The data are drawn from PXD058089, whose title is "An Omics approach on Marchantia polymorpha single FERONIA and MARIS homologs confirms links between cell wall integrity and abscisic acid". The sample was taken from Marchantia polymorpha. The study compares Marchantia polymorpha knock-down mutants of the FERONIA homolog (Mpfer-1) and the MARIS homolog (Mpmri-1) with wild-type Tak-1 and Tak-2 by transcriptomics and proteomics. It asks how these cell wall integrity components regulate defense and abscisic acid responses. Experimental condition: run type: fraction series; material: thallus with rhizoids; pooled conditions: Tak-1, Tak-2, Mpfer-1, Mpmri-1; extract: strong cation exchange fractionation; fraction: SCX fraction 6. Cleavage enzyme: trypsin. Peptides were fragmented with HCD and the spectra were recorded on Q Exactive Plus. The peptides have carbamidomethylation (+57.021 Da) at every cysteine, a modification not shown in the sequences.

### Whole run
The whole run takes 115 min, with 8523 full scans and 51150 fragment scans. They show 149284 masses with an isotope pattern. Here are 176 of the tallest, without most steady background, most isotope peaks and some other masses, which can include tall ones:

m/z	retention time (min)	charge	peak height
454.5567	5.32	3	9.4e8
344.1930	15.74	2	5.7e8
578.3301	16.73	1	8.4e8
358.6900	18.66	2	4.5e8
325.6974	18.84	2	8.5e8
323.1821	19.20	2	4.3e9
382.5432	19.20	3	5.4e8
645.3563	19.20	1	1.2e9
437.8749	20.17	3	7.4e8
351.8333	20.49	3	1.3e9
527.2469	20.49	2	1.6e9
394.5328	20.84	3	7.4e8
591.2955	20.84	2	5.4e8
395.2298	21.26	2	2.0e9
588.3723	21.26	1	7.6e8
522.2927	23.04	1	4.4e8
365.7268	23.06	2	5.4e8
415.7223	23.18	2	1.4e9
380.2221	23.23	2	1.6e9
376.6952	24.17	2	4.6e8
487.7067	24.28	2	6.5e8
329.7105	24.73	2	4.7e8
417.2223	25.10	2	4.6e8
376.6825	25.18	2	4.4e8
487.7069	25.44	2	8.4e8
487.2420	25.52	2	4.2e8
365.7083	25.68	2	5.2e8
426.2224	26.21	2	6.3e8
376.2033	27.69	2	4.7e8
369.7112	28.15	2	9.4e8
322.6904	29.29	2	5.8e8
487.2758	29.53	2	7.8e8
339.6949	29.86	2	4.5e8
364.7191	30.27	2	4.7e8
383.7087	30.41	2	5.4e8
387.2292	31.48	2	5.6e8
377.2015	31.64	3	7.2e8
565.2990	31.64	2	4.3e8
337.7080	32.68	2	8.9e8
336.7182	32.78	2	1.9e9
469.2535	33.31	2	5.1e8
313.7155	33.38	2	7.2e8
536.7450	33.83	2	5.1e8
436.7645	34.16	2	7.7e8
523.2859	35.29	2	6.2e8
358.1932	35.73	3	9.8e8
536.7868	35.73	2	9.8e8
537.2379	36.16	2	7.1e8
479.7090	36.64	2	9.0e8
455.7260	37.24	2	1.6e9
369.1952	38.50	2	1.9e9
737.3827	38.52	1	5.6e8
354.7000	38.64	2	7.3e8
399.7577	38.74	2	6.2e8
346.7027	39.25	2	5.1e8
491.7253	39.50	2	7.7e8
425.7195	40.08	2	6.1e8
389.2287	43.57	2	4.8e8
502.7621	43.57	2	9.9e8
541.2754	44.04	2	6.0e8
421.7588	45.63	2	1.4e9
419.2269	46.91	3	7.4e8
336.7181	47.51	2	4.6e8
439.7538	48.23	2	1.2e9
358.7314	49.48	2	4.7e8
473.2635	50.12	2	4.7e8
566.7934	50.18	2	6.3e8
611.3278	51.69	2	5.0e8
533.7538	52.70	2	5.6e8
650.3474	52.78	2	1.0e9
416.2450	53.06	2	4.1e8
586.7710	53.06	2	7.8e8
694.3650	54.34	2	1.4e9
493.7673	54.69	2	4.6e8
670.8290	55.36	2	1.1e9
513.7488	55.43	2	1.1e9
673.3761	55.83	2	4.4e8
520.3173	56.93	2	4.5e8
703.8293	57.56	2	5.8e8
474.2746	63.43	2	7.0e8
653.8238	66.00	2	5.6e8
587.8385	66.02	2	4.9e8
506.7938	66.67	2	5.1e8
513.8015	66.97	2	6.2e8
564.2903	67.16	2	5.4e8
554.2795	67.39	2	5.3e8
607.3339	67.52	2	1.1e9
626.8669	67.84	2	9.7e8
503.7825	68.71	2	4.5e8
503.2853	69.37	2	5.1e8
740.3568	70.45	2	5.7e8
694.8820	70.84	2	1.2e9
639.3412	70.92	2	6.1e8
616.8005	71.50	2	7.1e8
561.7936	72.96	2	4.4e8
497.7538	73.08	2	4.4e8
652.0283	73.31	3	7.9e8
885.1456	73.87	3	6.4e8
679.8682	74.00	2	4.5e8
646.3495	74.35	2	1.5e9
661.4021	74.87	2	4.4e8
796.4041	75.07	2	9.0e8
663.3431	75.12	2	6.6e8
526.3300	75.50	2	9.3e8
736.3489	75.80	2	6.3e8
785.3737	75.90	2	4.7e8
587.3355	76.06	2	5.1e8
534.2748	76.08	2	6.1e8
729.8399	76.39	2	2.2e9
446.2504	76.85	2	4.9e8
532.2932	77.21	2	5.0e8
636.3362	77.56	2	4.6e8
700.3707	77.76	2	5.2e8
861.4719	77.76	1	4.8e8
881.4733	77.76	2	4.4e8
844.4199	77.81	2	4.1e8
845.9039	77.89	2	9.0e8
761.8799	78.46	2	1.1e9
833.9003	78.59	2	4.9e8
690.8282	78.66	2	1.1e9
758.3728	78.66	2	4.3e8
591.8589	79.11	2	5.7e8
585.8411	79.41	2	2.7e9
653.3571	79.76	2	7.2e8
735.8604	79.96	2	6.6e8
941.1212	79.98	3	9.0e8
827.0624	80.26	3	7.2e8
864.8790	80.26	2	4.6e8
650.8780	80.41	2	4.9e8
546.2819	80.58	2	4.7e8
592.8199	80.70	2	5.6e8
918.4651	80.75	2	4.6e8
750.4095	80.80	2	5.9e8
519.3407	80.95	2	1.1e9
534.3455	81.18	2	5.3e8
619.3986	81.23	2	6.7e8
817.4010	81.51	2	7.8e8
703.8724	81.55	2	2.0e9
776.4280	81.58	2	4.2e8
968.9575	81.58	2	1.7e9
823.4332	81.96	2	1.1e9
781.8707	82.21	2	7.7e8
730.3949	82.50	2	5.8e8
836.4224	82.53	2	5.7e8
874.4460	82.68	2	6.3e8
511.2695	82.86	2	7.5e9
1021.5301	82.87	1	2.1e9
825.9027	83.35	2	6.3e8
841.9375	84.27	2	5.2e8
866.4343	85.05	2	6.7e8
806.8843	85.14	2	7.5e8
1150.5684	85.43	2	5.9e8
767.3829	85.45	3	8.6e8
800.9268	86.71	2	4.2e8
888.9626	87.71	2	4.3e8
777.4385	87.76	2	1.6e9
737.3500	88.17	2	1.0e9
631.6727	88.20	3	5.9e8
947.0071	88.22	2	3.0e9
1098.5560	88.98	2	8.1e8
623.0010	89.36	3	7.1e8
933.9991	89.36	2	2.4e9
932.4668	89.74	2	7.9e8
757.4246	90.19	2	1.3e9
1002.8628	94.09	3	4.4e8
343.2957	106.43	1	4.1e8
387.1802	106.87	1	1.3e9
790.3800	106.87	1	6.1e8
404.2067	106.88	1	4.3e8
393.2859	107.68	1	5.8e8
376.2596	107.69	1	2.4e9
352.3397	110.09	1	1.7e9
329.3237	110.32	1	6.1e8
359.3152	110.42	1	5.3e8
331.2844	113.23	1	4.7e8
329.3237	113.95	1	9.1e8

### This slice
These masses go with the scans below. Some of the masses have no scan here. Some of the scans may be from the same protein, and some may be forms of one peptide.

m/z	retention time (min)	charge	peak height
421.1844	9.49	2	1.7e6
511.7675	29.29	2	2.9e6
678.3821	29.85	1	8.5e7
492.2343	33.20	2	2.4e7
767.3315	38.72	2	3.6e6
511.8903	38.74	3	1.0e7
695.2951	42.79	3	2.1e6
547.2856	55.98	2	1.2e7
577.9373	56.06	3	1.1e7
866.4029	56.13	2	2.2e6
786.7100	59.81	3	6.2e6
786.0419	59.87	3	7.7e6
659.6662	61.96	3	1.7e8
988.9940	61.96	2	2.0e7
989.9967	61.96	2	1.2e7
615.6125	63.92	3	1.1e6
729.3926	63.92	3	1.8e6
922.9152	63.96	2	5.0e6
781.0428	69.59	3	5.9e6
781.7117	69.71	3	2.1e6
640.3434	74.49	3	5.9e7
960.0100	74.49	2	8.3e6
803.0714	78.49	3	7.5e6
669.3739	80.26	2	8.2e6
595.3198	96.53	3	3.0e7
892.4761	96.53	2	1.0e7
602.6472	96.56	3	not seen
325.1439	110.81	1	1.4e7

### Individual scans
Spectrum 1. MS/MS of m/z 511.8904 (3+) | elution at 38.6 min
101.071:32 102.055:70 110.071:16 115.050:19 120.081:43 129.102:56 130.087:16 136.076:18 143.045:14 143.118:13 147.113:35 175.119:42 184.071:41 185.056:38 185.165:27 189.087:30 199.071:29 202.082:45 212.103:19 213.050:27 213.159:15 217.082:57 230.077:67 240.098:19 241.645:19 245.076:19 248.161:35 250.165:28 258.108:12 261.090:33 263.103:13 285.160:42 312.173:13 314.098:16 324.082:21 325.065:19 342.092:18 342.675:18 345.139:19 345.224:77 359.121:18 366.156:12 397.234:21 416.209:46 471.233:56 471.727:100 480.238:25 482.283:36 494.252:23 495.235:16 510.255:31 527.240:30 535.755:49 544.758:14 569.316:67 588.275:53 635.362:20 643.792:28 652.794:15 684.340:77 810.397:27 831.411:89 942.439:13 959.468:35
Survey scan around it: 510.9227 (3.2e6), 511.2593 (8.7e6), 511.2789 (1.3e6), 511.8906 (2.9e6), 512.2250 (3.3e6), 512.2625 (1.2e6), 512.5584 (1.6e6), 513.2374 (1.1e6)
Suggested sequence: NDESEQFDSHGLR
Probability: 0.99
Protein: Uncharacterized protein (MARPO_0040s0008, A0A2R6X2K1)
Explained peaks:
471.73 y(8)-NH3^2
831.41 y(7)
684.34 y(6)
345.22 y(3)
102.06 immonium E
230.08 b(2)
569.32 y(5)
217.08 ES internal
471.23 y(8)-H2O^2
588.28 y(10)^2
535.76 y(9)-H2O^2
416.21 y(7)^2
202.08 a(2)
120.08 immonium F
285.16 y(5)^2
175.12 y(1)
482.28 y(4)
959.47 y(8)
101.07 immonium Q
189.09 ES-CO internal
199.07 ES-H2O internal
643.79 y(11)-H2O^2
213.05 b(2)-NH3
480.24 y(8)^2
240.10 EQ-H2O internal
241.65 y(4)^2
245.08 DE internal
345.14 SEQ internal
342.68 y(6)^2
359.12 b(3)
342.09 b(3)-NH3
110.07 immonium H
652.79 y(11)^2
544.76 y(9)^2
263.10 FD internal
942.44 y(8)-NH3
258.11 EQ internal

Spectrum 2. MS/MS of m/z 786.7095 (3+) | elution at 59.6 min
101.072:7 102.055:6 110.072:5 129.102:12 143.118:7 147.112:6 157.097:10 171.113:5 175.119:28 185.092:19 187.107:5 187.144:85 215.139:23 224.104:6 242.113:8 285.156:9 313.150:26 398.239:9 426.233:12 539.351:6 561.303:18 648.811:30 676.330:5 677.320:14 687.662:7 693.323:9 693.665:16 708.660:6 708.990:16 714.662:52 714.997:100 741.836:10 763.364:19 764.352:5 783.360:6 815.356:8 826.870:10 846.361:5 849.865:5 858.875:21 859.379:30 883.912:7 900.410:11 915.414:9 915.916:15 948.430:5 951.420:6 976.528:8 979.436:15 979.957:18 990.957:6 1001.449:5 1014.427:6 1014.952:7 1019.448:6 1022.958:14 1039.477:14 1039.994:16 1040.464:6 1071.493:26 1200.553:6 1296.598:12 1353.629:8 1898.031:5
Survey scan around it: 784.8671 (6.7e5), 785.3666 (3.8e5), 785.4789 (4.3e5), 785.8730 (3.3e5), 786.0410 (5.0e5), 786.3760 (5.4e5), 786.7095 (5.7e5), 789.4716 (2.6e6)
Suggested sequence: TLPSGALSM(+15.99)EGPPTTHSDTGIDR with an M+2 precursor
Probability: 0.99
Protein: Uncharacterized protein (MARPO_0040s0008, A0A2R6X2K1)
Explained peaks:
715.00 y(21)^3+i
187.14 a(2)
714.66 y(21)^3
859.38 y(16)^2+i
648.81 y(12)^2
175.12 y(1)
1071.49 y(21)^2
313.15 PSGA internal
215.14 b(2)
858.88 y(16)^2
185.09 PS internal
763.36 y(7)
561.30 y(5)
979.44 y(19)^2
915.92 y(17)^2+i
1022.96 y(20)^2
677.32 y(13)^2
1296.60 y(12)
426.23 PSGAL internal
900.41 y(8)
826.87 y(16)-CH4SO^2
157.10 PS-CO internal
741.84 y(14)^2
915.41 y(17)^2
1353.63 y(13)
815.36 y(15)^2
242.11 PSG internal
143.12 GI-CO internal
102.06 immonium E
783.36 y(15)-CH4SO^2
224.10 PSG-H2O internal
1014.43 y(20)-NH3^2
990.96 y(20)-CH4SO^2
1001.45 y(9)
171.11 GI internal
110.07 immonium H
676.33 y(6)
849.87 y(16)-H2O^2

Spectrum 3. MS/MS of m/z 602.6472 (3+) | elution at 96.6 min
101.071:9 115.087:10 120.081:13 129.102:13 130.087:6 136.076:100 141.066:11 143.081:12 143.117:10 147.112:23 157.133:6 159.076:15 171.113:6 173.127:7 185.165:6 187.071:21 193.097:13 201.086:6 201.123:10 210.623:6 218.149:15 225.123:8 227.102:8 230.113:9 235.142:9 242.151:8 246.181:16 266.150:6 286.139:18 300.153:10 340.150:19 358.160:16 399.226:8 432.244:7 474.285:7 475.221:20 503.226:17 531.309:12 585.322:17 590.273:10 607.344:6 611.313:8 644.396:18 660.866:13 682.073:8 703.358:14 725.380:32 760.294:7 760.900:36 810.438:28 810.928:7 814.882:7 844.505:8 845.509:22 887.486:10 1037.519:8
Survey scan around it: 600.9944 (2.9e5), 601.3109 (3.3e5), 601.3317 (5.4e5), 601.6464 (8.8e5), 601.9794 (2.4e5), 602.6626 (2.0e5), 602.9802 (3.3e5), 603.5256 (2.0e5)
Suggested sequence: unidentified

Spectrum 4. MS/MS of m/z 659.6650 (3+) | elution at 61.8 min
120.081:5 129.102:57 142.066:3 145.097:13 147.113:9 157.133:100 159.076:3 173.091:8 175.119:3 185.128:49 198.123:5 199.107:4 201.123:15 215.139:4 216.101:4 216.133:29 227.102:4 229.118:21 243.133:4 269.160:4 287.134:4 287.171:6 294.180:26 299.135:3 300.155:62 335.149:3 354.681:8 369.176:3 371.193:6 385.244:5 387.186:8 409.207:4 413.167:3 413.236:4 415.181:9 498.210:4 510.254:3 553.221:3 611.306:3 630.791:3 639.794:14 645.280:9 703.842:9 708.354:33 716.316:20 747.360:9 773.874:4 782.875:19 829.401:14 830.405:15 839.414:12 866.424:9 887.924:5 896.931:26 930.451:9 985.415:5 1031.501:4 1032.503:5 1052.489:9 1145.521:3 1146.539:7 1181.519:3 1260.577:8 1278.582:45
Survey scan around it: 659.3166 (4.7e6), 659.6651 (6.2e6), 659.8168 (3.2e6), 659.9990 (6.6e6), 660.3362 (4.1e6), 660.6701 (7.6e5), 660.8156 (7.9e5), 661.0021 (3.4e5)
Suggested sequence: ALDLASKPEGEGTPTTDFK
Probability: 0.99
Protein: NAD(P)-binding domain-containing protein (AXG93_3437s1150, A0A176W1I1)
Explained peaks:
157.13 a(2)
300.16 b(3)
129.10 y(1)-H2O
185.13 b(2)
1278.58 y(12)
708.35 y(6)
216.13 SK internal
896.93 y(17)^2
294.18 y(2)
229.12 LD internal
782.88 y(15)^2
201.12 LD-CO internal
830.41 y(16)-H2O^2
639.79 y(12)^2
839.41 y(16)^2
1052.49 y(10)
415.18 PTTD internal
866.42 y(8)
147.11 y(1)
703.84 y(13)^2
747.36 y(14)^2
387.19 DLAS internal
354.68 y(6)^2
1260.58 y(12)-H2O
287.17 ASK internal
887.92 y(17)-H2O^2
385.24 a(4)
120.08 immonium F
198.12 SK-H2O internal
269.16 ASK-H2O internal
199.11 TP internal
773.87 y(15)-H2O^2
409.21 y(3)
413.24 b(4)
227.10 PE internal
510.25 y(4)
611.31 y(5)
1181.52 y(11)
159.08 AS internal
630.79 y(12)-H2O^2
413.17 PEGE internal

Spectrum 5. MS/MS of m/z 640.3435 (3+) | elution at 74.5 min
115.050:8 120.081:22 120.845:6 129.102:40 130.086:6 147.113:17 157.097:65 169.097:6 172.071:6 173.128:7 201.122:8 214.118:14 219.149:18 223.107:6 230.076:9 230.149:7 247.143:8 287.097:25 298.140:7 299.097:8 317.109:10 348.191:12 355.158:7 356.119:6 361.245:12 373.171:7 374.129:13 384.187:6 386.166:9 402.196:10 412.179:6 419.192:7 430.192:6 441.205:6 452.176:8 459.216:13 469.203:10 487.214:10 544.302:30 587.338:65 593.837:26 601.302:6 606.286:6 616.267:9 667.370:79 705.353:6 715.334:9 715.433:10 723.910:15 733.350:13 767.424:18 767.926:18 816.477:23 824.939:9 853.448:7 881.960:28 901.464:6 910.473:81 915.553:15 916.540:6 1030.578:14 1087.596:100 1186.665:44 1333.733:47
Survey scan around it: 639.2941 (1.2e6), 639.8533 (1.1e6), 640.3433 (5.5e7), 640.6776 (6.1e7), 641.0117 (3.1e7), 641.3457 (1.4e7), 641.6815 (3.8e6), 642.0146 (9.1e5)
Suggested sequence: VGGGDSIFVGDVTKPETLK
Probability: 0.99
Protein: NAD(P)-binding domain-containing protein (AXG93_3437s1150, A0A176W1I1)
Explained peaks:
1087.60 y(10)
910.47 y(18)^2
667.37 y(12)^2
157.10 b(2)
587.34 y(5)
1333.73 y(12)
1186.67 y(11)
129.10 a(2)
544.30 y(10)^2
881.96 y(17)^2
593.84 y(11)^2
287.10 GGGD internal
816.48 y(7)
120.08 immonium F
767.93 y(14)^2+i
219.15 FV-CO internal
767.42 y(14)^2
147.11 y(1)
723.91 y(13)^2
915.55 y(8)
1030.58 y(9)
214.12 b(3)
733.35 b(8)
348.19 SIF internal
361.25 y(3)
317.11 GGDS internal
715.43 y(6)
386.17 b(5)
824.94 y(15)^2
230.08 GGD internal
715.33 b(8)-H2O
201.12 SI internal
247.14 FV internal
115.05 GG internal
853.45 y(16)^2
173.13 SI-CO internal
419.19 FVGD internal
373.17 GDSI internal
230.15 TK internal
130.09 y(1)-NH3
705.35 a(8)
901.46 y(18)-H2O^2
172.07 GGG internal

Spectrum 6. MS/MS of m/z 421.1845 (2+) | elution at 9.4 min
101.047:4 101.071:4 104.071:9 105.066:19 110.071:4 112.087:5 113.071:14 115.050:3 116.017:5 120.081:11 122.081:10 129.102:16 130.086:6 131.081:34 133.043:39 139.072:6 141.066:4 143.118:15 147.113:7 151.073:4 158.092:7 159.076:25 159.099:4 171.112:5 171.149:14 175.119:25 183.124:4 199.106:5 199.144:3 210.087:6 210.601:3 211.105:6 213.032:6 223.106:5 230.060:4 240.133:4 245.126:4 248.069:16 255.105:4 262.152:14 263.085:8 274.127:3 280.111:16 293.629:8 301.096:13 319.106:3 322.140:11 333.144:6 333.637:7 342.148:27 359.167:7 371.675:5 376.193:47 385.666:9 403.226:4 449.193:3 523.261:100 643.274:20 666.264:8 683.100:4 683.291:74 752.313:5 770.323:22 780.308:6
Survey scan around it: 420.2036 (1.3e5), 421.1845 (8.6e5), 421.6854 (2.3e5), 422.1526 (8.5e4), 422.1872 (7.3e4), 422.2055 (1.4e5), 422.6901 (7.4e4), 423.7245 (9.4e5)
Suggested sequence: ASCFNSR
Probability: 0.99
Protein: Uncharacterized protein (MARPO_0040s0008, A0A2R6X2K1)
Explained peaks:
523.26 y(4)
683.29 y(5)
376.19 y(3)
133.04 immonium C(cam)
131.08 a(2)
342.15 y(5)^2
159.08 b(2)
175.12 y(1)
770.32 y(6)
248.07 SC internal
262.15 y(2)
301.10 b(3)-H2O
120.08 immonium F
385.67 y(6)^2
666.26 y(5)-NH3
359.17 y(3)-NH3
158.09 y(1)-NH3
333.64 y(5)-NH3^2
333.14 y(5)-H2O^2
112.09 immonium R-NH3
752.31 y(6)-H2O
230.06 SC-H2O internal
245.13 y(2)-NH3
141.07 b(2)-H2O
319.11 b(3)

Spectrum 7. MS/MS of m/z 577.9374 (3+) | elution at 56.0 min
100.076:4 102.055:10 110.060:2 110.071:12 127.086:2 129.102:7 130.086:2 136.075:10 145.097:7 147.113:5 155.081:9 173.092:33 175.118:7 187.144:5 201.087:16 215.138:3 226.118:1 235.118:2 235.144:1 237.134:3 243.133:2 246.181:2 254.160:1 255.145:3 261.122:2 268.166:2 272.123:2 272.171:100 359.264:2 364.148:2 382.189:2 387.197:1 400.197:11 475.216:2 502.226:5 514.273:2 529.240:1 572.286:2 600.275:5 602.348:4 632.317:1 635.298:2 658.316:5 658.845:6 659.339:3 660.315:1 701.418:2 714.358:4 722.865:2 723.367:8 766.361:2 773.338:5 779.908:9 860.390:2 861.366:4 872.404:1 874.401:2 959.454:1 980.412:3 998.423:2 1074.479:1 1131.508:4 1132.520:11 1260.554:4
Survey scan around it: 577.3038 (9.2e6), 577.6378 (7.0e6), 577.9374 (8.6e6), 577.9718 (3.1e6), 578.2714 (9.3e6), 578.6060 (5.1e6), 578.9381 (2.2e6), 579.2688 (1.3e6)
Suggested sequence: AEYVHPYVDGVDDPR
Probability: 0.99
Protein: Uncharacterized protein (MARPO_0040s0008, A0A2R6X2K1)
Explained peaks:
272.17 y(2)
173.09 a(2)
201.09 b(2)
110.07 immonium H
1132.52 y(10)
400.20 YVH internal
136.08 immonium Y
102.06 immonium E
175.12 y(1)
658.32 y(6)
502.23 y(4)
600.28 b(5)
773.34 y(7)
1131.51 b(10)
237.13 VH internal
255.15 y(2)-NH3
364.15 b(3)
766.36 y(13)^2
860.39 b(7)
261.12 PY internal
235.12 HP internal
272.12 VDG internal
475.22 PYVD internal
635.30 y(11)^2
254.16 y(2)-H2O
959.45 b(8)
529.24 EYVH internal
387.20 y(3)
872.40 y(8)
1074.48 b(9)

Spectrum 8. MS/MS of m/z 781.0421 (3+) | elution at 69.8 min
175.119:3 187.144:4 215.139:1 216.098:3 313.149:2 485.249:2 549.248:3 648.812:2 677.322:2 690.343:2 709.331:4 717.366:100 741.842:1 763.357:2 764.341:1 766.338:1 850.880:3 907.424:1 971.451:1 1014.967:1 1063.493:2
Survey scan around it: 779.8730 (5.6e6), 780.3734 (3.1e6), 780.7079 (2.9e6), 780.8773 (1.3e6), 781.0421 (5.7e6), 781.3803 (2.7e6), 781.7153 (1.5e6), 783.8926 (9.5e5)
Suggested sequence: TLPSGALSMEGPPTTHSDTGIDR with an M+1 precursor
Probability: 0.90
Protein: Uncharacterized protein (MARPO_0040s0008, A0A2R6X2K1)
Explained peaks:
187.14 a(2)
709.33 y(21)^3
175.12 y(1)
850.88 y(16)^2
677.32 y(13)^2
648.81 y(12)^2
1063.49 y(21)^2
763.36 y(7)
907.42 y(17)^2
1014.97 y(20)^2
971.45 y(19)^2
741.84 y(14)^2
215.14 b(2)

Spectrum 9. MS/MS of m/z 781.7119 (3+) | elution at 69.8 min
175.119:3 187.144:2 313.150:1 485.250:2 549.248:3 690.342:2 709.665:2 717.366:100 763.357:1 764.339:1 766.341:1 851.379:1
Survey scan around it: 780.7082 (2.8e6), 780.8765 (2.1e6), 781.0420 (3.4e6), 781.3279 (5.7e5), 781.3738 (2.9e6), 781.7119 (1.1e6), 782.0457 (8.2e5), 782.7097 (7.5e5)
Suggested sequence: TLPSGALSMEGPPTTHSDTGIDR with an M+3 precursor
Probability: 0.60
Not ruled out: none of these (0.40)
Protein: Uncharacterized protein (MARPO_0040s0008, A0A2R6X2K1), if the peptide is right
Explained peaks:
175.12 y(1)
187.14 a(2)
763.36 y(7)

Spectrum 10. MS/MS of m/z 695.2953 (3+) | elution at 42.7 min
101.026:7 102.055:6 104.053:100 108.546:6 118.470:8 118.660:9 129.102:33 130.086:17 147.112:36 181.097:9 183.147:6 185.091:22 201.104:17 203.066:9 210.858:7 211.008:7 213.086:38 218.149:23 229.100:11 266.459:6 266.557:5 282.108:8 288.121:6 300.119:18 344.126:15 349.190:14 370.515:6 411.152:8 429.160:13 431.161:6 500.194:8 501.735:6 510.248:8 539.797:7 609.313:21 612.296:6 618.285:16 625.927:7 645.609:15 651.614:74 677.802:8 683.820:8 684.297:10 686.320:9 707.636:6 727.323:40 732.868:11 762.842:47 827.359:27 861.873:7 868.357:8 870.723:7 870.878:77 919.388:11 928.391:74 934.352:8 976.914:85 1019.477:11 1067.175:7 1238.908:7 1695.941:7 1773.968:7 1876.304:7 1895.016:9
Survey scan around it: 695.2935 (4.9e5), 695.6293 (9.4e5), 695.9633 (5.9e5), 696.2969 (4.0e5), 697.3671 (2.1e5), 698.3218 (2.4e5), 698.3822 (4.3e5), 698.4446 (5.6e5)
Suggested sequence: MPDSEASMTDQQREEMAK
Probability: 0.99
Protein: Uncharacterized protein (MARPO_0040s0008, A0A2R6X2K1)
Explained peaks:
104.05 immonium M
976.91 y(17)^2
870.88 y(15)^2
651.61 y(17)^3
928.39 y(16)^2
762.84 y(13)^2
727.32 y(12)^2
213.09 PD internal
147.11 y(1)
129.10 y(1)-H2O
827.36 y(14)^2
218.15 y(2)
185.09 PD-CO internal
300.12 PDS internal
201.10 a(2)
130.09 y(1)-NH3
618.29 y(10)^2
344.13 b(3)
349.19 y(3)
429.16 PDSE internal
1019.48 y(8)
919.39 y(16)-H2O^2
229.10 b(2)
203.07 DS internal
500.19 PDSEA internal
282.11 PDS-H2O internal
510.25 y(8)^2
868.36 b(15)^2
861.87 y(15)-H2O^2
102.06 immonium E
288.12 SEA internal
431.16 b(4)
501.74 y(8)-NH3^2

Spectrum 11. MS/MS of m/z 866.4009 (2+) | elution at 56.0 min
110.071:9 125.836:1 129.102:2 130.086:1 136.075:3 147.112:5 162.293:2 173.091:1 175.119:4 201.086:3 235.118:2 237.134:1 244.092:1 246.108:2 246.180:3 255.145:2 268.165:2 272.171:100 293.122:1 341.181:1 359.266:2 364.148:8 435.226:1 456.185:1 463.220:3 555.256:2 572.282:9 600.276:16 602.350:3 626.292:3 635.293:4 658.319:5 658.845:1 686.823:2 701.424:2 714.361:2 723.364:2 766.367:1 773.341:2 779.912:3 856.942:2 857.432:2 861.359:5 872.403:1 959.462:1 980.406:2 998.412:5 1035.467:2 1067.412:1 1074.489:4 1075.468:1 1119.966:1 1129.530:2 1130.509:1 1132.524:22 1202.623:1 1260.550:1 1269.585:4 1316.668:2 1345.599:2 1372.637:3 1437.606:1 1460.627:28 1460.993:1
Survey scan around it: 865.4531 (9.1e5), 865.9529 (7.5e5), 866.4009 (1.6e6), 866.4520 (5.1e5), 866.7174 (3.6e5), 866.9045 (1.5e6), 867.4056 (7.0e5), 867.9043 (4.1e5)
Same neutral mass as scan 7, at another charge and at about the same time. Recurring here: scan 7's y(1), y(2), y(6), y(7), y(8), y(10), y(11)^2 and y(13)^2.
Suggested sequence: AEYVHPYVDGVDDPR
Probability: 0.99
Protein: Uncharacterized protein (MARPO_0040s0008, A0A2R6X2K1)
Explained peaks:
272.17 y(2)
1460.63 b(13)
1132.52 y(10)
600.28 b(5)
110.07 immonium H
572.28 a(5)
364.15 b(3)
658.32 y(6)
1269.59 y(11)
635.29 y(11)^2
175.12 y(1)
1074.49 b(9)
136.08 immonium Y
463.22 b(4)
201.09 b(2)
626.29 y(11)-H2O^2
255.15 y(2)-NH3
773.34 y(7)
235.12 HP internal
1035.47 y(9)
1345.60 b(12)
435.23 a(4)
959.46 b(8)
872.40 y(8)
766.37 y(13)^2
173.09 a(2)
237.13 VH internal

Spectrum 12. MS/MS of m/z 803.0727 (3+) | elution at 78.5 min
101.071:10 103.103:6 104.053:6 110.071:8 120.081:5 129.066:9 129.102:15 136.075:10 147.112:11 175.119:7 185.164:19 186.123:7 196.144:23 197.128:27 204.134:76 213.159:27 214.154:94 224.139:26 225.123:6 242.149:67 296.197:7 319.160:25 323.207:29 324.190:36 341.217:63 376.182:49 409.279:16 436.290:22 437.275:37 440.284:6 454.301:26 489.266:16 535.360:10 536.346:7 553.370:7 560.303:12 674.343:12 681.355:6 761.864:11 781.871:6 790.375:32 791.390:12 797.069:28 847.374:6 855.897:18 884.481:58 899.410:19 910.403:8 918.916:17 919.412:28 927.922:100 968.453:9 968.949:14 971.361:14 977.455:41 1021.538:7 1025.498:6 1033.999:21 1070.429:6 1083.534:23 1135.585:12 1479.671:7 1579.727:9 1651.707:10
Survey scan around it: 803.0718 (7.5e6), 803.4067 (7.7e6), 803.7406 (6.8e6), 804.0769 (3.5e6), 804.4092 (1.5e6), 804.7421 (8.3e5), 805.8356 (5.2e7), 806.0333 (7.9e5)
Suggested sequence: QIVLVGSMGGTNDNHPLNALGN(+0.98)GK
Probability: 0.99
Protein: NAD(P)-binding domain-containing protein (AXG93_3437s1150, A0A176W1I1)
Explained peaks:
927.92 y(19)^2
214.15 a(2)
204.13 y(2)
242.15 b(2)
341.22 b(3)
884.48 y(9)
376.18 y(4)
977.46 y(20)^2
437.28 b(4)-NH3
324.19 b(3)-NH3
790.38 y(16)^2
323.21 b(3)-H2O
797.07 parent-H2O^3
919.41 y(19)-NH3^2
213.16 IV internal
224.14 b(2)-H2O
454.30 b(4)
319.16 y(3)
1083.53 y(22)^2
436.29 b(4)-H2O
1034.00 y(21)^2
899.41 y(18)^2
185.16 IV-CO internal
855.90 y(17)^2
918.92 y(19)-H2O^2
489.27 y(5)
129.10 y(1)-H2O
968.95 y(20)-NH3^2
1135.59 y(11)
674.34 y(7)
560.30 y(6)
147.11 y(1)
761.86 y(15)^2
101.07 a(1)
535.36 b(5)-H2O
968.45 y(20)-H2O^2
110.07 immonium H
536.35 b(5)-NH3
186.12 y(2)-H2O
1021.54 y(10)
553.37 b(5)
104.05 immonium M
225.12 b(2)-NH3
847.37 y(17)-NH3^2

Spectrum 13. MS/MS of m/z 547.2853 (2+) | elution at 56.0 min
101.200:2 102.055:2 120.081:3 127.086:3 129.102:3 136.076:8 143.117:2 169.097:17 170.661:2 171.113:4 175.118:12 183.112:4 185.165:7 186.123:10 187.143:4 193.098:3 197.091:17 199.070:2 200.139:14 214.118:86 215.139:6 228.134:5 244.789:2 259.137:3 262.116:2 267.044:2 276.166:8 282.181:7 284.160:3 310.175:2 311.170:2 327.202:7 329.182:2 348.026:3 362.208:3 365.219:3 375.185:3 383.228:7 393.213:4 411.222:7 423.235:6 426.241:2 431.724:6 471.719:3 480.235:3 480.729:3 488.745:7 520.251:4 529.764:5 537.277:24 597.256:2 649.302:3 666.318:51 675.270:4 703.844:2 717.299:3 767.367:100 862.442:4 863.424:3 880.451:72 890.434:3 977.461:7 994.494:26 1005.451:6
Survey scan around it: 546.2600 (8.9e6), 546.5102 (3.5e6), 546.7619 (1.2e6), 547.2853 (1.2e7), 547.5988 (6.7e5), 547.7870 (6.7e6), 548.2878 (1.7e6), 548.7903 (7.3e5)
Suggested sequence: VNLTENFTR
Probability: 0.99
Protein: Uncharacterized protein (MARPO_0040s0008, A0A2R6X2K1)
Explained peaks:
767.37 y(6)
214.12 b(2)
880.45 y(7)
666.32 y(5)
994.49 y(8)
537.28 y(4)
197.09 b(2)-NH3
200.14 NL-CO internal
175.12 y(1)
186.12 a(2)
276.17 y(2)
327.20 b(3)
977.46 y(8)-NH3
411.22 b(4)-NH3
488.75 y(8)-H2O^2
423.24 y(3)
431.72 y(7)-H2O^2
215.14 LT internal
228.13 NL internal
187.14 LT-CO internal
862.44 y(7)-H2O
520.25 y(4)-NH3
120.08 immonium F
863.42 y(7)-NH3
259.14 y(2)-NH3
375.19 y(6)-H2O^2
102.06 immonium E
310.18 b(3)-NH3
311.17 NLT-H2O internal
329.18 NLT internal
262.12 NF internal

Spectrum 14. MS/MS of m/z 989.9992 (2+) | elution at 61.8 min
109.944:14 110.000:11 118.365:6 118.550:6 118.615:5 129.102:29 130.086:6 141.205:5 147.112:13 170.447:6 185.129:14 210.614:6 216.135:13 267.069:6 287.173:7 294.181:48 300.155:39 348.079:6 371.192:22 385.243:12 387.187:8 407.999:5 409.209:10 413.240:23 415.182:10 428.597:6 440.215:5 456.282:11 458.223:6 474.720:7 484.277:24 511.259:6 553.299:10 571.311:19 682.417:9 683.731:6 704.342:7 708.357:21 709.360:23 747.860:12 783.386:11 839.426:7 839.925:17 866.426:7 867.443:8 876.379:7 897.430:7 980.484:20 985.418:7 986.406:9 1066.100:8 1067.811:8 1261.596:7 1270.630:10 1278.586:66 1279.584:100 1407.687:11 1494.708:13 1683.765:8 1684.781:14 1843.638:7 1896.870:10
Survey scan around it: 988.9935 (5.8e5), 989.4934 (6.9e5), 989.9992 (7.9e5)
Suggested sequence: ALDLASKPEGEGTPTTDFK with an M+2 precursor
Probability: 0.99
Protein: NAD(P)-binding domain-containing protein (AXG93_3437s1150, A0A176W1I1)
Explained peaks:
1279.58 y(12)+i
1278.59 y(12)
294.18 y(2)
300.16 b(3)
129.10 y(1)-H2O
484.28 b(5)
413.24 b(4)
709.36 y(6)+i
708.36 y(6)
980.48 parent-NH3^2
571.31 b(6)
839.93 y(16)^2+i
185.13 b(2)
147.11 y(1)
385.24 a(4)
456.28 a(5)
553.30 b(6)-H2O
409.21 y(3)
415.18 PTTD internal
387.19 DLAS internal
866.43 y(8)
839.43 y(16)^2
287.17 ASK internal
130.09 y(1)-NH3

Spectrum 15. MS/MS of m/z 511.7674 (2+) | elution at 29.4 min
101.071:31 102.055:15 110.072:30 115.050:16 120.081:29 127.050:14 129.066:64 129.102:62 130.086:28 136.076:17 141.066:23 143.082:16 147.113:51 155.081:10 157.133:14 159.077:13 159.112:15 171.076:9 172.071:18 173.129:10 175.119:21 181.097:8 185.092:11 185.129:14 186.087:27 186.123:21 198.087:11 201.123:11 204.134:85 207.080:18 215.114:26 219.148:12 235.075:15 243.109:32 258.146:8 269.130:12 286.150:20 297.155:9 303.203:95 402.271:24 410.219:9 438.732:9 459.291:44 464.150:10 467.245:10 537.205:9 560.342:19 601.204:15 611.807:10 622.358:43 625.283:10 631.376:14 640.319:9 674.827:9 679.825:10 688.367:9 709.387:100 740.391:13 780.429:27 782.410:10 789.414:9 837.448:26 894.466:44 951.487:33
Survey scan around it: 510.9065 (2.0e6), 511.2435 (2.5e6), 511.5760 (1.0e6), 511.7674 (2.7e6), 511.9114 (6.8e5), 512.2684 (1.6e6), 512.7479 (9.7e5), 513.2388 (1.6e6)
Suggested sequence: AGGGASYGVGVK
Probability: 0.99
Protein: Uncharacterized protein (MARPO_0040s0008, A0A2R6X2K1)
Explained peaks:
709.39 y(7)
303.20 y(3)
129.07 b(2)
129.10 y(1)-H2O
147.11 y(1)
459.29 y(5)
894.47 y(10)
622.36 y(6)
951.49 y(11)
243.11 b(4)
101.07 a(2)
130.09 y(1)-NH3
186.09 b(3)
780.43 y(8)
215.11 a(4)
837.45 y(9)
402.27 y(4)
141.07 AS-H2O internal
172.07 GGG internal
136.08 immonium Y
115.05 GG internal
159.08 AS internal
467.25 y(11)-H2O^2
410.22 y(9)-H2O^2
438.73 y(10)-H2O^2

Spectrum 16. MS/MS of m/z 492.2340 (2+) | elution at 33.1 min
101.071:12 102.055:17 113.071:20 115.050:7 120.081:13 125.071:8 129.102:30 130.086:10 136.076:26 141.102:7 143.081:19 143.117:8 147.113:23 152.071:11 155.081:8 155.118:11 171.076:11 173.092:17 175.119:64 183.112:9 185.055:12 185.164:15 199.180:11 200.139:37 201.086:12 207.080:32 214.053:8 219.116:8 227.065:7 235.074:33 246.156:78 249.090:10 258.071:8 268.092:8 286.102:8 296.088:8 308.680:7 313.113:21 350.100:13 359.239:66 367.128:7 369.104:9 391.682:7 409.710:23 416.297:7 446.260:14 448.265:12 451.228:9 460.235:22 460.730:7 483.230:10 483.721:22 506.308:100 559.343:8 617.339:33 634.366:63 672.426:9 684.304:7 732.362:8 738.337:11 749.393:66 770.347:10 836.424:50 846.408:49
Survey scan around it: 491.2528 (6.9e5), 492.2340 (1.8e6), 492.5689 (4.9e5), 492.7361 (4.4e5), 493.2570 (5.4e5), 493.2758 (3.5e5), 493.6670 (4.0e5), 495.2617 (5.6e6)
Suggested sequence: M(+15.99)SDQFIAR
Probability: 0.99
Protein: NAD(P)-binding domain-containing protein (AXG93_3437s1150, A0A176W1I1)
Explained peaks:
506.31 y(4)
246.16 y(2)
359.24 y(3)
749.39 y(6)
175.12 y(1)
634.37 y(5)
836.42 y(7)
235.07 b(2)
617.34 y(5)-NH3
207.08 a(2)
409.71 y(7)-H2O^2
460.24 parent-CH4SO^2
483.72 parent-NH3^2
120.08 immonium F
350.10 b(3)
101.07 immonium Q
171.08 b(2)-CH4SO
483.23 parent-H2O^2
732.36 y(6)-NH3
286.10 b(3)-CH4SO

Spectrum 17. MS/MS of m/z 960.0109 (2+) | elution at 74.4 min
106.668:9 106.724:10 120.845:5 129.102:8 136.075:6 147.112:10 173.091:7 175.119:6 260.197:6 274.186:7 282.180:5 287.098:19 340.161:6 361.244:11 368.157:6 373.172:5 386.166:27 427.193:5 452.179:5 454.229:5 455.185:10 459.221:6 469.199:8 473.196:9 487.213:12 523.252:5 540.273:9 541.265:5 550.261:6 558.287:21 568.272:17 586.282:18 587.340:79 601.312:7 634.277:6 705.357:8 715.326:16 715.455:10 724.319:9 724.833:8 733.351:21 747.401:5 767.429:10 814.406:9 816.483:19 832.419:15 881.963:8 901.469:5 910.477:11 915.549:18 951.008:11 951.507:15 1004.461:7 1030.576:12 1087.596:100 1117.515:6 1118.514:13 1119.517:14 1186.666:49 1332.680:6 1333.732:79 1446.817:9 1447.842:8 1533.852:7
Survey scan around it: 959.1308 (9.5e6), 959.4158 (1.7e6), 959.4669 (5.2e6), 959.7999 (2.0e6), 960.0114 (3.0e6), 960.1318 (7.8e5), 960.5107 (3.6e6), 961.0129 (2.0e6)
Same neutral mass as scan 5, at another charge and at about the same time. Shared peaks include scan 5's y(8), y(9), y(10), y(11), y(12), y(14)^2, y(17)^2 and y(18)^2.
Suggested sequence: VGGGDSIFVGDVTKPETLK
Probability: 0.99
Protein: NAD(P)-binding domain-containing protein (AXG93_3437s1150, A0A176W1I1)
Explained peaks:
1087.60 y(10)
1333.73 y(12)
587.34 y(5)
1186.67 y(11)
386.17 b(5)
558.29 a(7)
733.35 b(8)
287.10 GGGD internal
816.48 y(7)
915.55 y(8)
586.28 b(7)
568.27 b(7)-H2O
832.42 b(9)
951.51 parent-H2O^2+i
1030.58 y(9)
361.24 y(3)
951.01 parent-H2O^2
910.48 y(18)^2
455.19 b(6)-H2O
147.11 y(1)
767.43 y(14)^2
473.20 b(6)
814.41 b(9)-H2O
1446.82 y(13)
129.10 a(2)
705.36 a(8)
881.96 y(17)^2
1533.85 y(14)
1004.46 b(11)
1332.68 b(14)
260.20 y(2)
368.16 b(5)-H2O
901.47 y(18)-H2O^2
373.17 GDSI internal

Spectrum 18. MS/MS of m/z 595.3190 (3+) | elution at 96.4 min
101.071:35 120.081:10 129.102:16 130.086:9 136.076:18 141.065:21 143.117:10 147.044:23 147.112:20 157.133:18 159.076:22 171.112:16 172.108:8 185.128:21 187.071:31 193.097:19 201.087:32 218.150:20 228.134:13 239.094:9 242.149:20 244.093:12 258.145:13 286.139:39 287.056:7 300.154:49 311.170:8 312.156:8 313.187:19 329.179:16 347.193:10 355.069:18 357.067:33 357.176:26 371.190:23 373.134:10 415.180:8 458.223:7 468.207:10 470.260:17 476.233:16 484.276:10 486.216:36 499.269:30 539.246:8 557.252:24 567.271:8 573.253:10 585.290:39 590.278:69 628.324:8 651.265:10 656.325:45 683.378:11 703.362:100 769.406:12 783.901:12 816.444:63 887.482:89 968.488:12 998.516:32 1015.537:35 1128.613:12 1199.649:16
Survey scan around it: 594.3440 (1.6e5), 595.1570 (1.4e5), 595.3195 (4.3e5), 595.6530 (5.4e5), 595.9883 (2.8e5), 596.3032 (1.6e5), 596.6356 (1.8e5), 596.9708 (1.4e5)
Suggested sequence: ADVAEVAIQALLNEEAK
Probability: 0.99
Protein: NAD(P)-binding domain-containing protein (AXG93_3437s1150, A0A176W1I1)
Explained peaks:
703.36 y(6)
887.48 y(8)
590.28 y(5)
816.44 y(7)
300.15 VAE internal
656.33 b(7)
286.14 b(3)
585.29 b(6)
486.22 b(5)
1015.54 y(9)
101.07 immonium Q
998.52 y(9)-NH3
201.09 AE internal
187.07 b(2)
499.27 y(9)-H2O^2
357.18 b(4)
371.19 AEVA internal
159.08 a(2)
185.13 AI internal
218.15 y(2)
147.11 y(1)
242.15 IQ internal
313.19 AIQ internal
157.13 AI-CO internal
470.26 LLNE internal
129.10 y(1)-H2O
476.23 y(4)
1199.65 y(11)
171.11 VA internal
329.18 y(3)-H2O
228.13 LN internal
258.15 a(3)
244.09 NE internal
769.41 b(8)
968.49 b(10)
1128.61 y(10)
468.21 b(5)-H2O
373.13 NEE internal
143.12 VA-CO internal
347.19 y(3)
573.25 y(5)-NH3
130.09 y(1)-NH3
628.32 a(7)
567.27 b(6)-H2O
415.18 DVAE internal
458.22 y(4)-H2O

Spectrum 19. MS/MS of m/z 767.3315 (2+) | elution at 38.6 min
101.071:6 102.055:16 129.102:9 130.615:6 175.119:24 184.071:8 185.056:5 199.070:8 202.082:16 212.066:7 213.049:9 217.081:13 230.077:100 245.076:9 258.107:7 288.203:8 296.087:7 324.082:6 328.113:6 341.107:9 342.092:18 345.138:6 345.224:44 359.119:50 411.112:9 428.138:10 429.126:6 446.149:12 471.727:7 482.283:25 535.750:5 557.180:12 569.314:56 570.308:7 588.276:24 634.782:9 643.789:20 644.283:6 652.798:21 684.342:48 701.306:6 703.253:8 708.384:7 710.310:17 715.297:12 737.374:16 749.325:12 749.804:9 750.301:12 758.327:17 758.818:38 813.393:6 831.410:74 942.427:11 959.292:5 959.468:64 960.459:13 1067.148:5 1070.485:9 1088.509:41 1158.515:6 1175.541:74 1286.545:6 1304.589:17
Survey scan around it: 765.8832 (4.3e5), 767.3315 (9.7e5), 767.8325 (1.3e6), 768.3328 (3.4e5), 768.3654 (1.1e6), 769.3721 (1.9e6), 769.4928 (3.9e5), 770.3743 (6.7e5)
Same neutral mass as scan 1, at another charge and at about the same time. Shared peaks include that scan's y(3), y(4), y(5), y(6), y(7), y(8), y(10)^2 and y(11)^2.
Suggested sequence: NDESEQFDSHGLR
Probability: 0.99
Protein: Uncharacterized protein (MARPO_0040s0008, A0A2R6X2K1)
Explained peaks:
230.08 b(2)
831.41 y(7)
1175.54 y(10)
959.47 y(8)
569.31 y(5)
359.12 b(3)
684.34 y(6)
345.22 y(3)
1088.51 y(9)
758.82 parent-NH3^2
482.28 y(4)
175.12 y(1)
588.28 y(10)^2
652.80 y(11)^2
643.79 y(11)-H2O^2
342.09 b(3)-NH3
758.33 parent-H2O^2
710.31 y(12)^2
1304.59 y(11)
102.06 immonium E
202.08 a(2)
217.08 ES internal
446.15 b(4)
557.18 b(5)-H2O
428.14 b(4)-H2O
245.08 DE internal
213.05 b(2)-NH3
341.11 b(3)-H2O
199.07 ES-H2O internal
288.20 y(2)
703.25 b(6)
258.11 EQ internal
471.73 y(8)-NH3^2
212.07 b(2)-H2O
1158.52 y(10)-NH3
644.28 y(11)-NH3^2
101.07 immonium Q
813.39 y(7)-H2O
345.14 SEQ internal
429.13 b(4)-NH3
701.31 y(12)-H2O^2
535.75 y(9)-H2O^2

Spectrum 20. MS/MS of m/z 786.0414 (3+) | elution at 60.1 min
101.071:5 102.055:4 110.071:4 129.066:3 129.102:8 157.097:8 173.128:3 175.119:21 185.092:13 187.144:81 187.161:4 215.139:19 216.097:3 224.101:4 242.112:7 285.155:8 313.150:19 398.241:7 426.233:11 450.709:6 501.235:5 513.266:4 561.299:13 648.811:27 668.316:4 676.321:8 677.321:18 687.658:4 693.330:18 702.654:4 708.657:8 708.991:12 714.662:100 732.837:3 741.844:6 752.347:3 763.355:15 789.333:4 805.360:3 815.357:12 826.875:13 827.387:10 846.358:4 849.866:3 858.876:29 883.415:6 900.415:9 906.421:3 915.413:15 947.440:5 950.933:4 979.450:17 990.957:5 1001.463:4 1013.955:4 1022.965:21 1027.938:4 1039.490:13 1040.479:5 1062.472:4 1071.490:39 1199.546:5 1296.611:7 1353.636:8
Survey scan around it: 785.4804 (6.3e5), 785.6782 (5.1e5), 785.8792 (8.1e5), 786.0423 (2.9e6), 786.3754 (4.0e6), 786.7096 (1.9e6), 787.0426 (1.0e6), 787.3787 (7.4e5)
Suggested sequence: TLPSGALSM(+15.99)EGPPTTHSDTGIDR
Probability: 0.99
Protein: Uncharacterized protein (MARPO_0040s0008, A0A2R6X2K1)
Explained peaks:
714.66 y(21)^3
187.14 a(2)
1071.49 y(21)^2
858.88 y(16)^2
648.81 y(12)^2
1022.97 y(20)^2
175.12 y(1)
215.14 b(2)
313.15 PSGA internal
677.32 y(13)^2
979.45 y(19)^2
763.36 y(7)
915.41 y(17)^2
1039.49 y(21)-CH4SO^2
185.09 PS internal
826.88 y(16)-CH4SO^2
561.30 y(5)
815.36 y(15)^2
426.23 PSGAL internal
900.42 y(8)
676.32 y(6)
157.10 PS-CO internal
1353.64 y(13)
1296.61 y(12)
242.11 PSG internal
450.71 y(8)^2
883.42 y(17)-CH4SO^2
741.84 y(14)^2
101.07 GA-CO internal
501.24 y(9)^2
950.93 y(18)^2
110.07 immonium H
668.32 y(13)-H2O^2
102.06 immonium E
1001.46 y(9)
224.10 PSG-H2O internal
1013.96 y(20)-H2O^2
513.27 PSGALS internal
216.10 SGA internal
129.07 GA internal
732.84 y(14)-H2O^2
906.42 y(17)-H2O^2
849.87 y(16)-H2O^2

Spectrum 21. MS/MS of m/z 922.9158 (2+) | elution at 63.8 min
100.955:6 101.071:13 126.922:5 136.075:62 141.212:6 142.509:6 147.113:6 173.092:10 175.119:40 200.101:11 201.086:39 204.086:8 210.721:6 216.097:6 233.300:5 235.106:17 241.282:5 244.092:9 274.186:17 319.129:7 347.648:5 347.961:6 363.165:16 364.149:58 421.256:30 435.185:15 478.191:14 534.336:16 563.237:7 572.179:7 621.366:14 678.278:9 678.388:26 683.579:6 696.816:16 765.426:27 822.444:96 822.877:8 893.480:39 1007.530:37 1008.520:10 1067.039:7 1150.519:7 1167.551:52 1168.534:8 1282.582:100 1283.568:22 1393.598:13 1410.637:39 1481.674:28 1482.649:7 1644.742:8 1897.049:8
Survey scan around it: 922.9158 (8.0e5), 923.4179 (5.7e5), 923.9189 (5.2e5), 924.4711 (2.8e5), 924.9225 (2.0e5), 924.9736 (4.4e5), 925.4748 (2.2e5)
Suggested sequence: AEYAQDCNAGSGSLFVR
Probability: 0.99
Protein: Uncharacterized protein (MARPO_0040s0008, A0A2R6X2K1)
Explained peaks:
1282.58 y(12)
822.44 y(8)
136.08 immonium Y
364.15 b(3)
1167.55 y(11)
175.12 y(1)
893.48 y(9)
201.09 b(2)
1410.64 y(13)
1007.53 y(10)
421.26 y(3)
1481.67 y(14)
765.43 y(7)
678.39 y(6)
235.11 YA internal
274.19 y(2)
363.17 YAQ internal
534.34 y(4)
696.82 y(13)-H2O^2
435.19 b(4)
478.19 YAQD internal
621.37 y(5)
1393.60 y(13)-NH3
101.07 immonium Q
200.10 AQ internal
173.09 a(2)
244.09 QD internal
678.28 b(6)
1644.74 y(15)
822.88 y(15)^2
563.24 b(5)
1150.52 y(11)-NH3
216.10 AGS internal

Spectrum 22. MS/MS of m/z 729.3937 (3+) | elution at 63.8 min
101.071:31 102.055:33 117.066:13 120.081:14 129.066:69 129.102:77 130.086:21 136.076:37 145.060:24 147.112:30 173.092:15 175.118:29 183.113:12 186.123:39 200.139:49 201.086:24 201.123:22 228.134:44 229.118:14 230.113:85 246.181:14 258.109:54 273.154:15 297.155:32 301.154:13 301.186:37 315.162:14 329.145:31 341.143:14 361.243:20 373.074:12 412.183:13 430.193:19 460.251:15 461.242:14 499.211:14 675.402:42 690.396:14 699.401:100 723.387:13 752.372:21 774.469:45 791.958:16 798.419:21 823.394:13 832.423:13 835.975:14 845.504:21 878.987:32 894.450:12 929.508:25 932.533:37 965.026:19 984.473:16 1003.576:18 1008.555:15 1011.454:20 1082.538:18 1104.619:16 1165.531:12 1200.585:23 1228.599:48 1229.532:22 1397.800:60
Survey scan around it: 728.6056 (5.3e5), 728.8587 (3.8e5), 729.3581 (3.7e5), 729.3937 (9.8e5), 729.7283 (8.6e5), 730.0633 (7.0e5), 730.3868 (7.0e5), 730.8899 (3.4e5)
Suggested sequence: GAEATSSGKPPVTASAVSNITIK
Probability: 0.99
Protein: Serine/threonine-protein phosphatase (MARPO_YB0007, A0A2R6VWR4)
Explained peaks:
699.40 y(14)^2
230.11 a(3)
129.10 y(1)-H2O
129.07 b(2)
1397.80 y(14)
258.11 b(3)
200.14 NI-CO internal
774.47 y(7)
228.13 NI internal
675.40 y(6)
186.12 GK internal
932.53 y(9)
102.06 immonium E
878.99 y(18)^2
329.15 b(4)
101.07 a(2)
147.11 y(1)
929.51 y(19)^2
201.09 AE internal
145.06 SG internal
201.12 VT internal
130.09 y(1)-NH3
845.50 y(8)
361.24 y(3)
965.03 y(20)^2
430.19 b(5)
1003.58 y(10)
1082.54 b(12)
791.96 y(16)^2
1104.62 y(11)
173.09 AT internal
273.15 SGK internal
690.40 y(14)-H2O^2
499.21 b(6)-H2O
117.07 SG-CO internal
412.18 b(5)-H2O
723.39 parent-H2O^3
183.11 VT-H2O internal

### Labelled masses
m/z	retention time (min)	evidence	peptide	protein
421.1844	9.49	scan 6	ASCFNSR	Uncharacterized protein (A0A2R6X2K1)
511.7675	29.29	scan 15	AGGGASYGVGVK	Uncharacterized protein (A0A2R6X2K1)
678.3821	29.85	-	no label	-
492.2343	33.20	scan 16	M(+15.99)SDQFIAR	NAD(P)-binding domain-containing protein (A0A176W1I1)
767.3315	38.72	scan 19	NDESEQFDSHGLR	Uncharacterized protein (A0A2R6X2K1)
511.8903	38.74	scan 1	NDESEQFDSHGLR	Uncharacterized protein (A0A2R6X2K1)
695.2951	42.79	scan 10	MPDSEASMTDQQREEMAK	Uncharacterized protein (A0A2R6X2K1)
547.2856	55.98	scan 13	VNLTENFTR	Uncharacterized protein (A0A2R6X2K1)
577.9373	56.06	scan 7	AEYVHPYVDGVDDPR	Uncharacterized protein (A0A2R6X2K1)
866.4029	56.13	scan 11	AEYVHPYVDGVDDPR	Uncharacterized protein (A0A2R6X2K1)
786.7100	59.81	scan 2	TLPSGALSM(+15.99)EGPPTTHSDTGIDR with an M+2 precursor	Uncharacterized protein (A0A2R6X2K1)
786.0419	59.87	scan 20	TLPSGALSM(+15.99)EGPPTTHSDTGIDR	Uncharacterized protein (A0A2R6X2K1)
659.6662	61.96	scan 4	ALDLASKPEGEGTPTTDFK	NAD(P)-binding domain-containing protein (A0A176W1I1)
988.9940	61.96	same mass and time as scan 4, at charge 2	ALDLASKPEGEGTPTTDFK	NAD(P)-binding domain-containing protein (A0A176W1I1)
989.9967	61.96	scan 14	ALDLASKPEGEGTPTTDFK with an M+2 precursor	NAD(P)-binding domain-containing protein (A0A176W1I1)
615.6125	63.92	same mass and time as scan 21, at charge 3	AEYAQDCNAGSGSLFVR	Uncharacterized protein (A0A2R6X2K1)
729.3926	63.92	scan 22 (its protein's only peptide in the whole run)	GAEATSSGKPPVTASAVSNITIK	Serine/threonine-protein phosphatase (A0A2R6VWR4) (rests on one peptide)
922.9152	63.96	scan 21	AEYAQDCNAGSGSLFVR	Uncharacterized protein (A0A2R6X2K1)
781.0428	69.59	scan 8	TLPSGALSMEGPPTTHSDTGIDR with an M+1 precursor	Uncharacterized protein (A0A2R6X2K1)
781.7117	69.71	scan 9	TLPSGALSMEGPPTTHSDTGIDR with an M+3 precursor (uncertain)	Uncharacterized protein (A0A2R6X2K1), if the peptide is right
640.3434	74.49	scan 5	VGGGDSIFVGDVTKPETLK	NAD(P)-binding domain-containing protein (A0A176W1I1)
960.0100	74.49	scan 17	VGGGDSIFVGDVTKPETLK	NAD(P)-binding domain-containing protein (A0A176W1I1)
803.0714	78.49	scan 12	QIVLVGSMGGTNDNHPLNALGN(+0.98)GK	NAD(P)-binding domain-containing protein (A0A176W1I1)
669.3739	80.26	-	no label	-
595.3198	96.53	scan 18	ADVAEVAIQALLNEEAK	NAD(P)-binding domain-containing protein (A0A176W1I1)
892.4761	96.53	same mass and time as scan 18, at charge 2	ADVAEVAIQALLNEEAK	NAD(P)-binding domain-containing protein (A0A176W1I1)
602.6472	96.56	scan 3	no label	-
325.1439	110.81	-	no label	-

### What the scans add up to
- Scans 1, 2, 6, 7, 8, 10, 11, 13, 15, 19, 20 and 21: 8 peptides of Uncharacterized protein (MARPO_0040s0008, A0A2R6X2K1). These scans cover residues 137-149, 262-279, 509-523, 529-535, 562-570, 599-621, 775-786 and 792-808 of its 813 residues. Scan 9 may belong here too.
- Scans 4, 5, 12, 14, 16, 17 and 18: 5 peptides of NAD(P)-binding domain-containing protein (AXG93_3437s1150, A0A176W1I1). These scans cover residues 124-131, 143-161, 224-247, 303-319 and 322-340 of its 350 residues.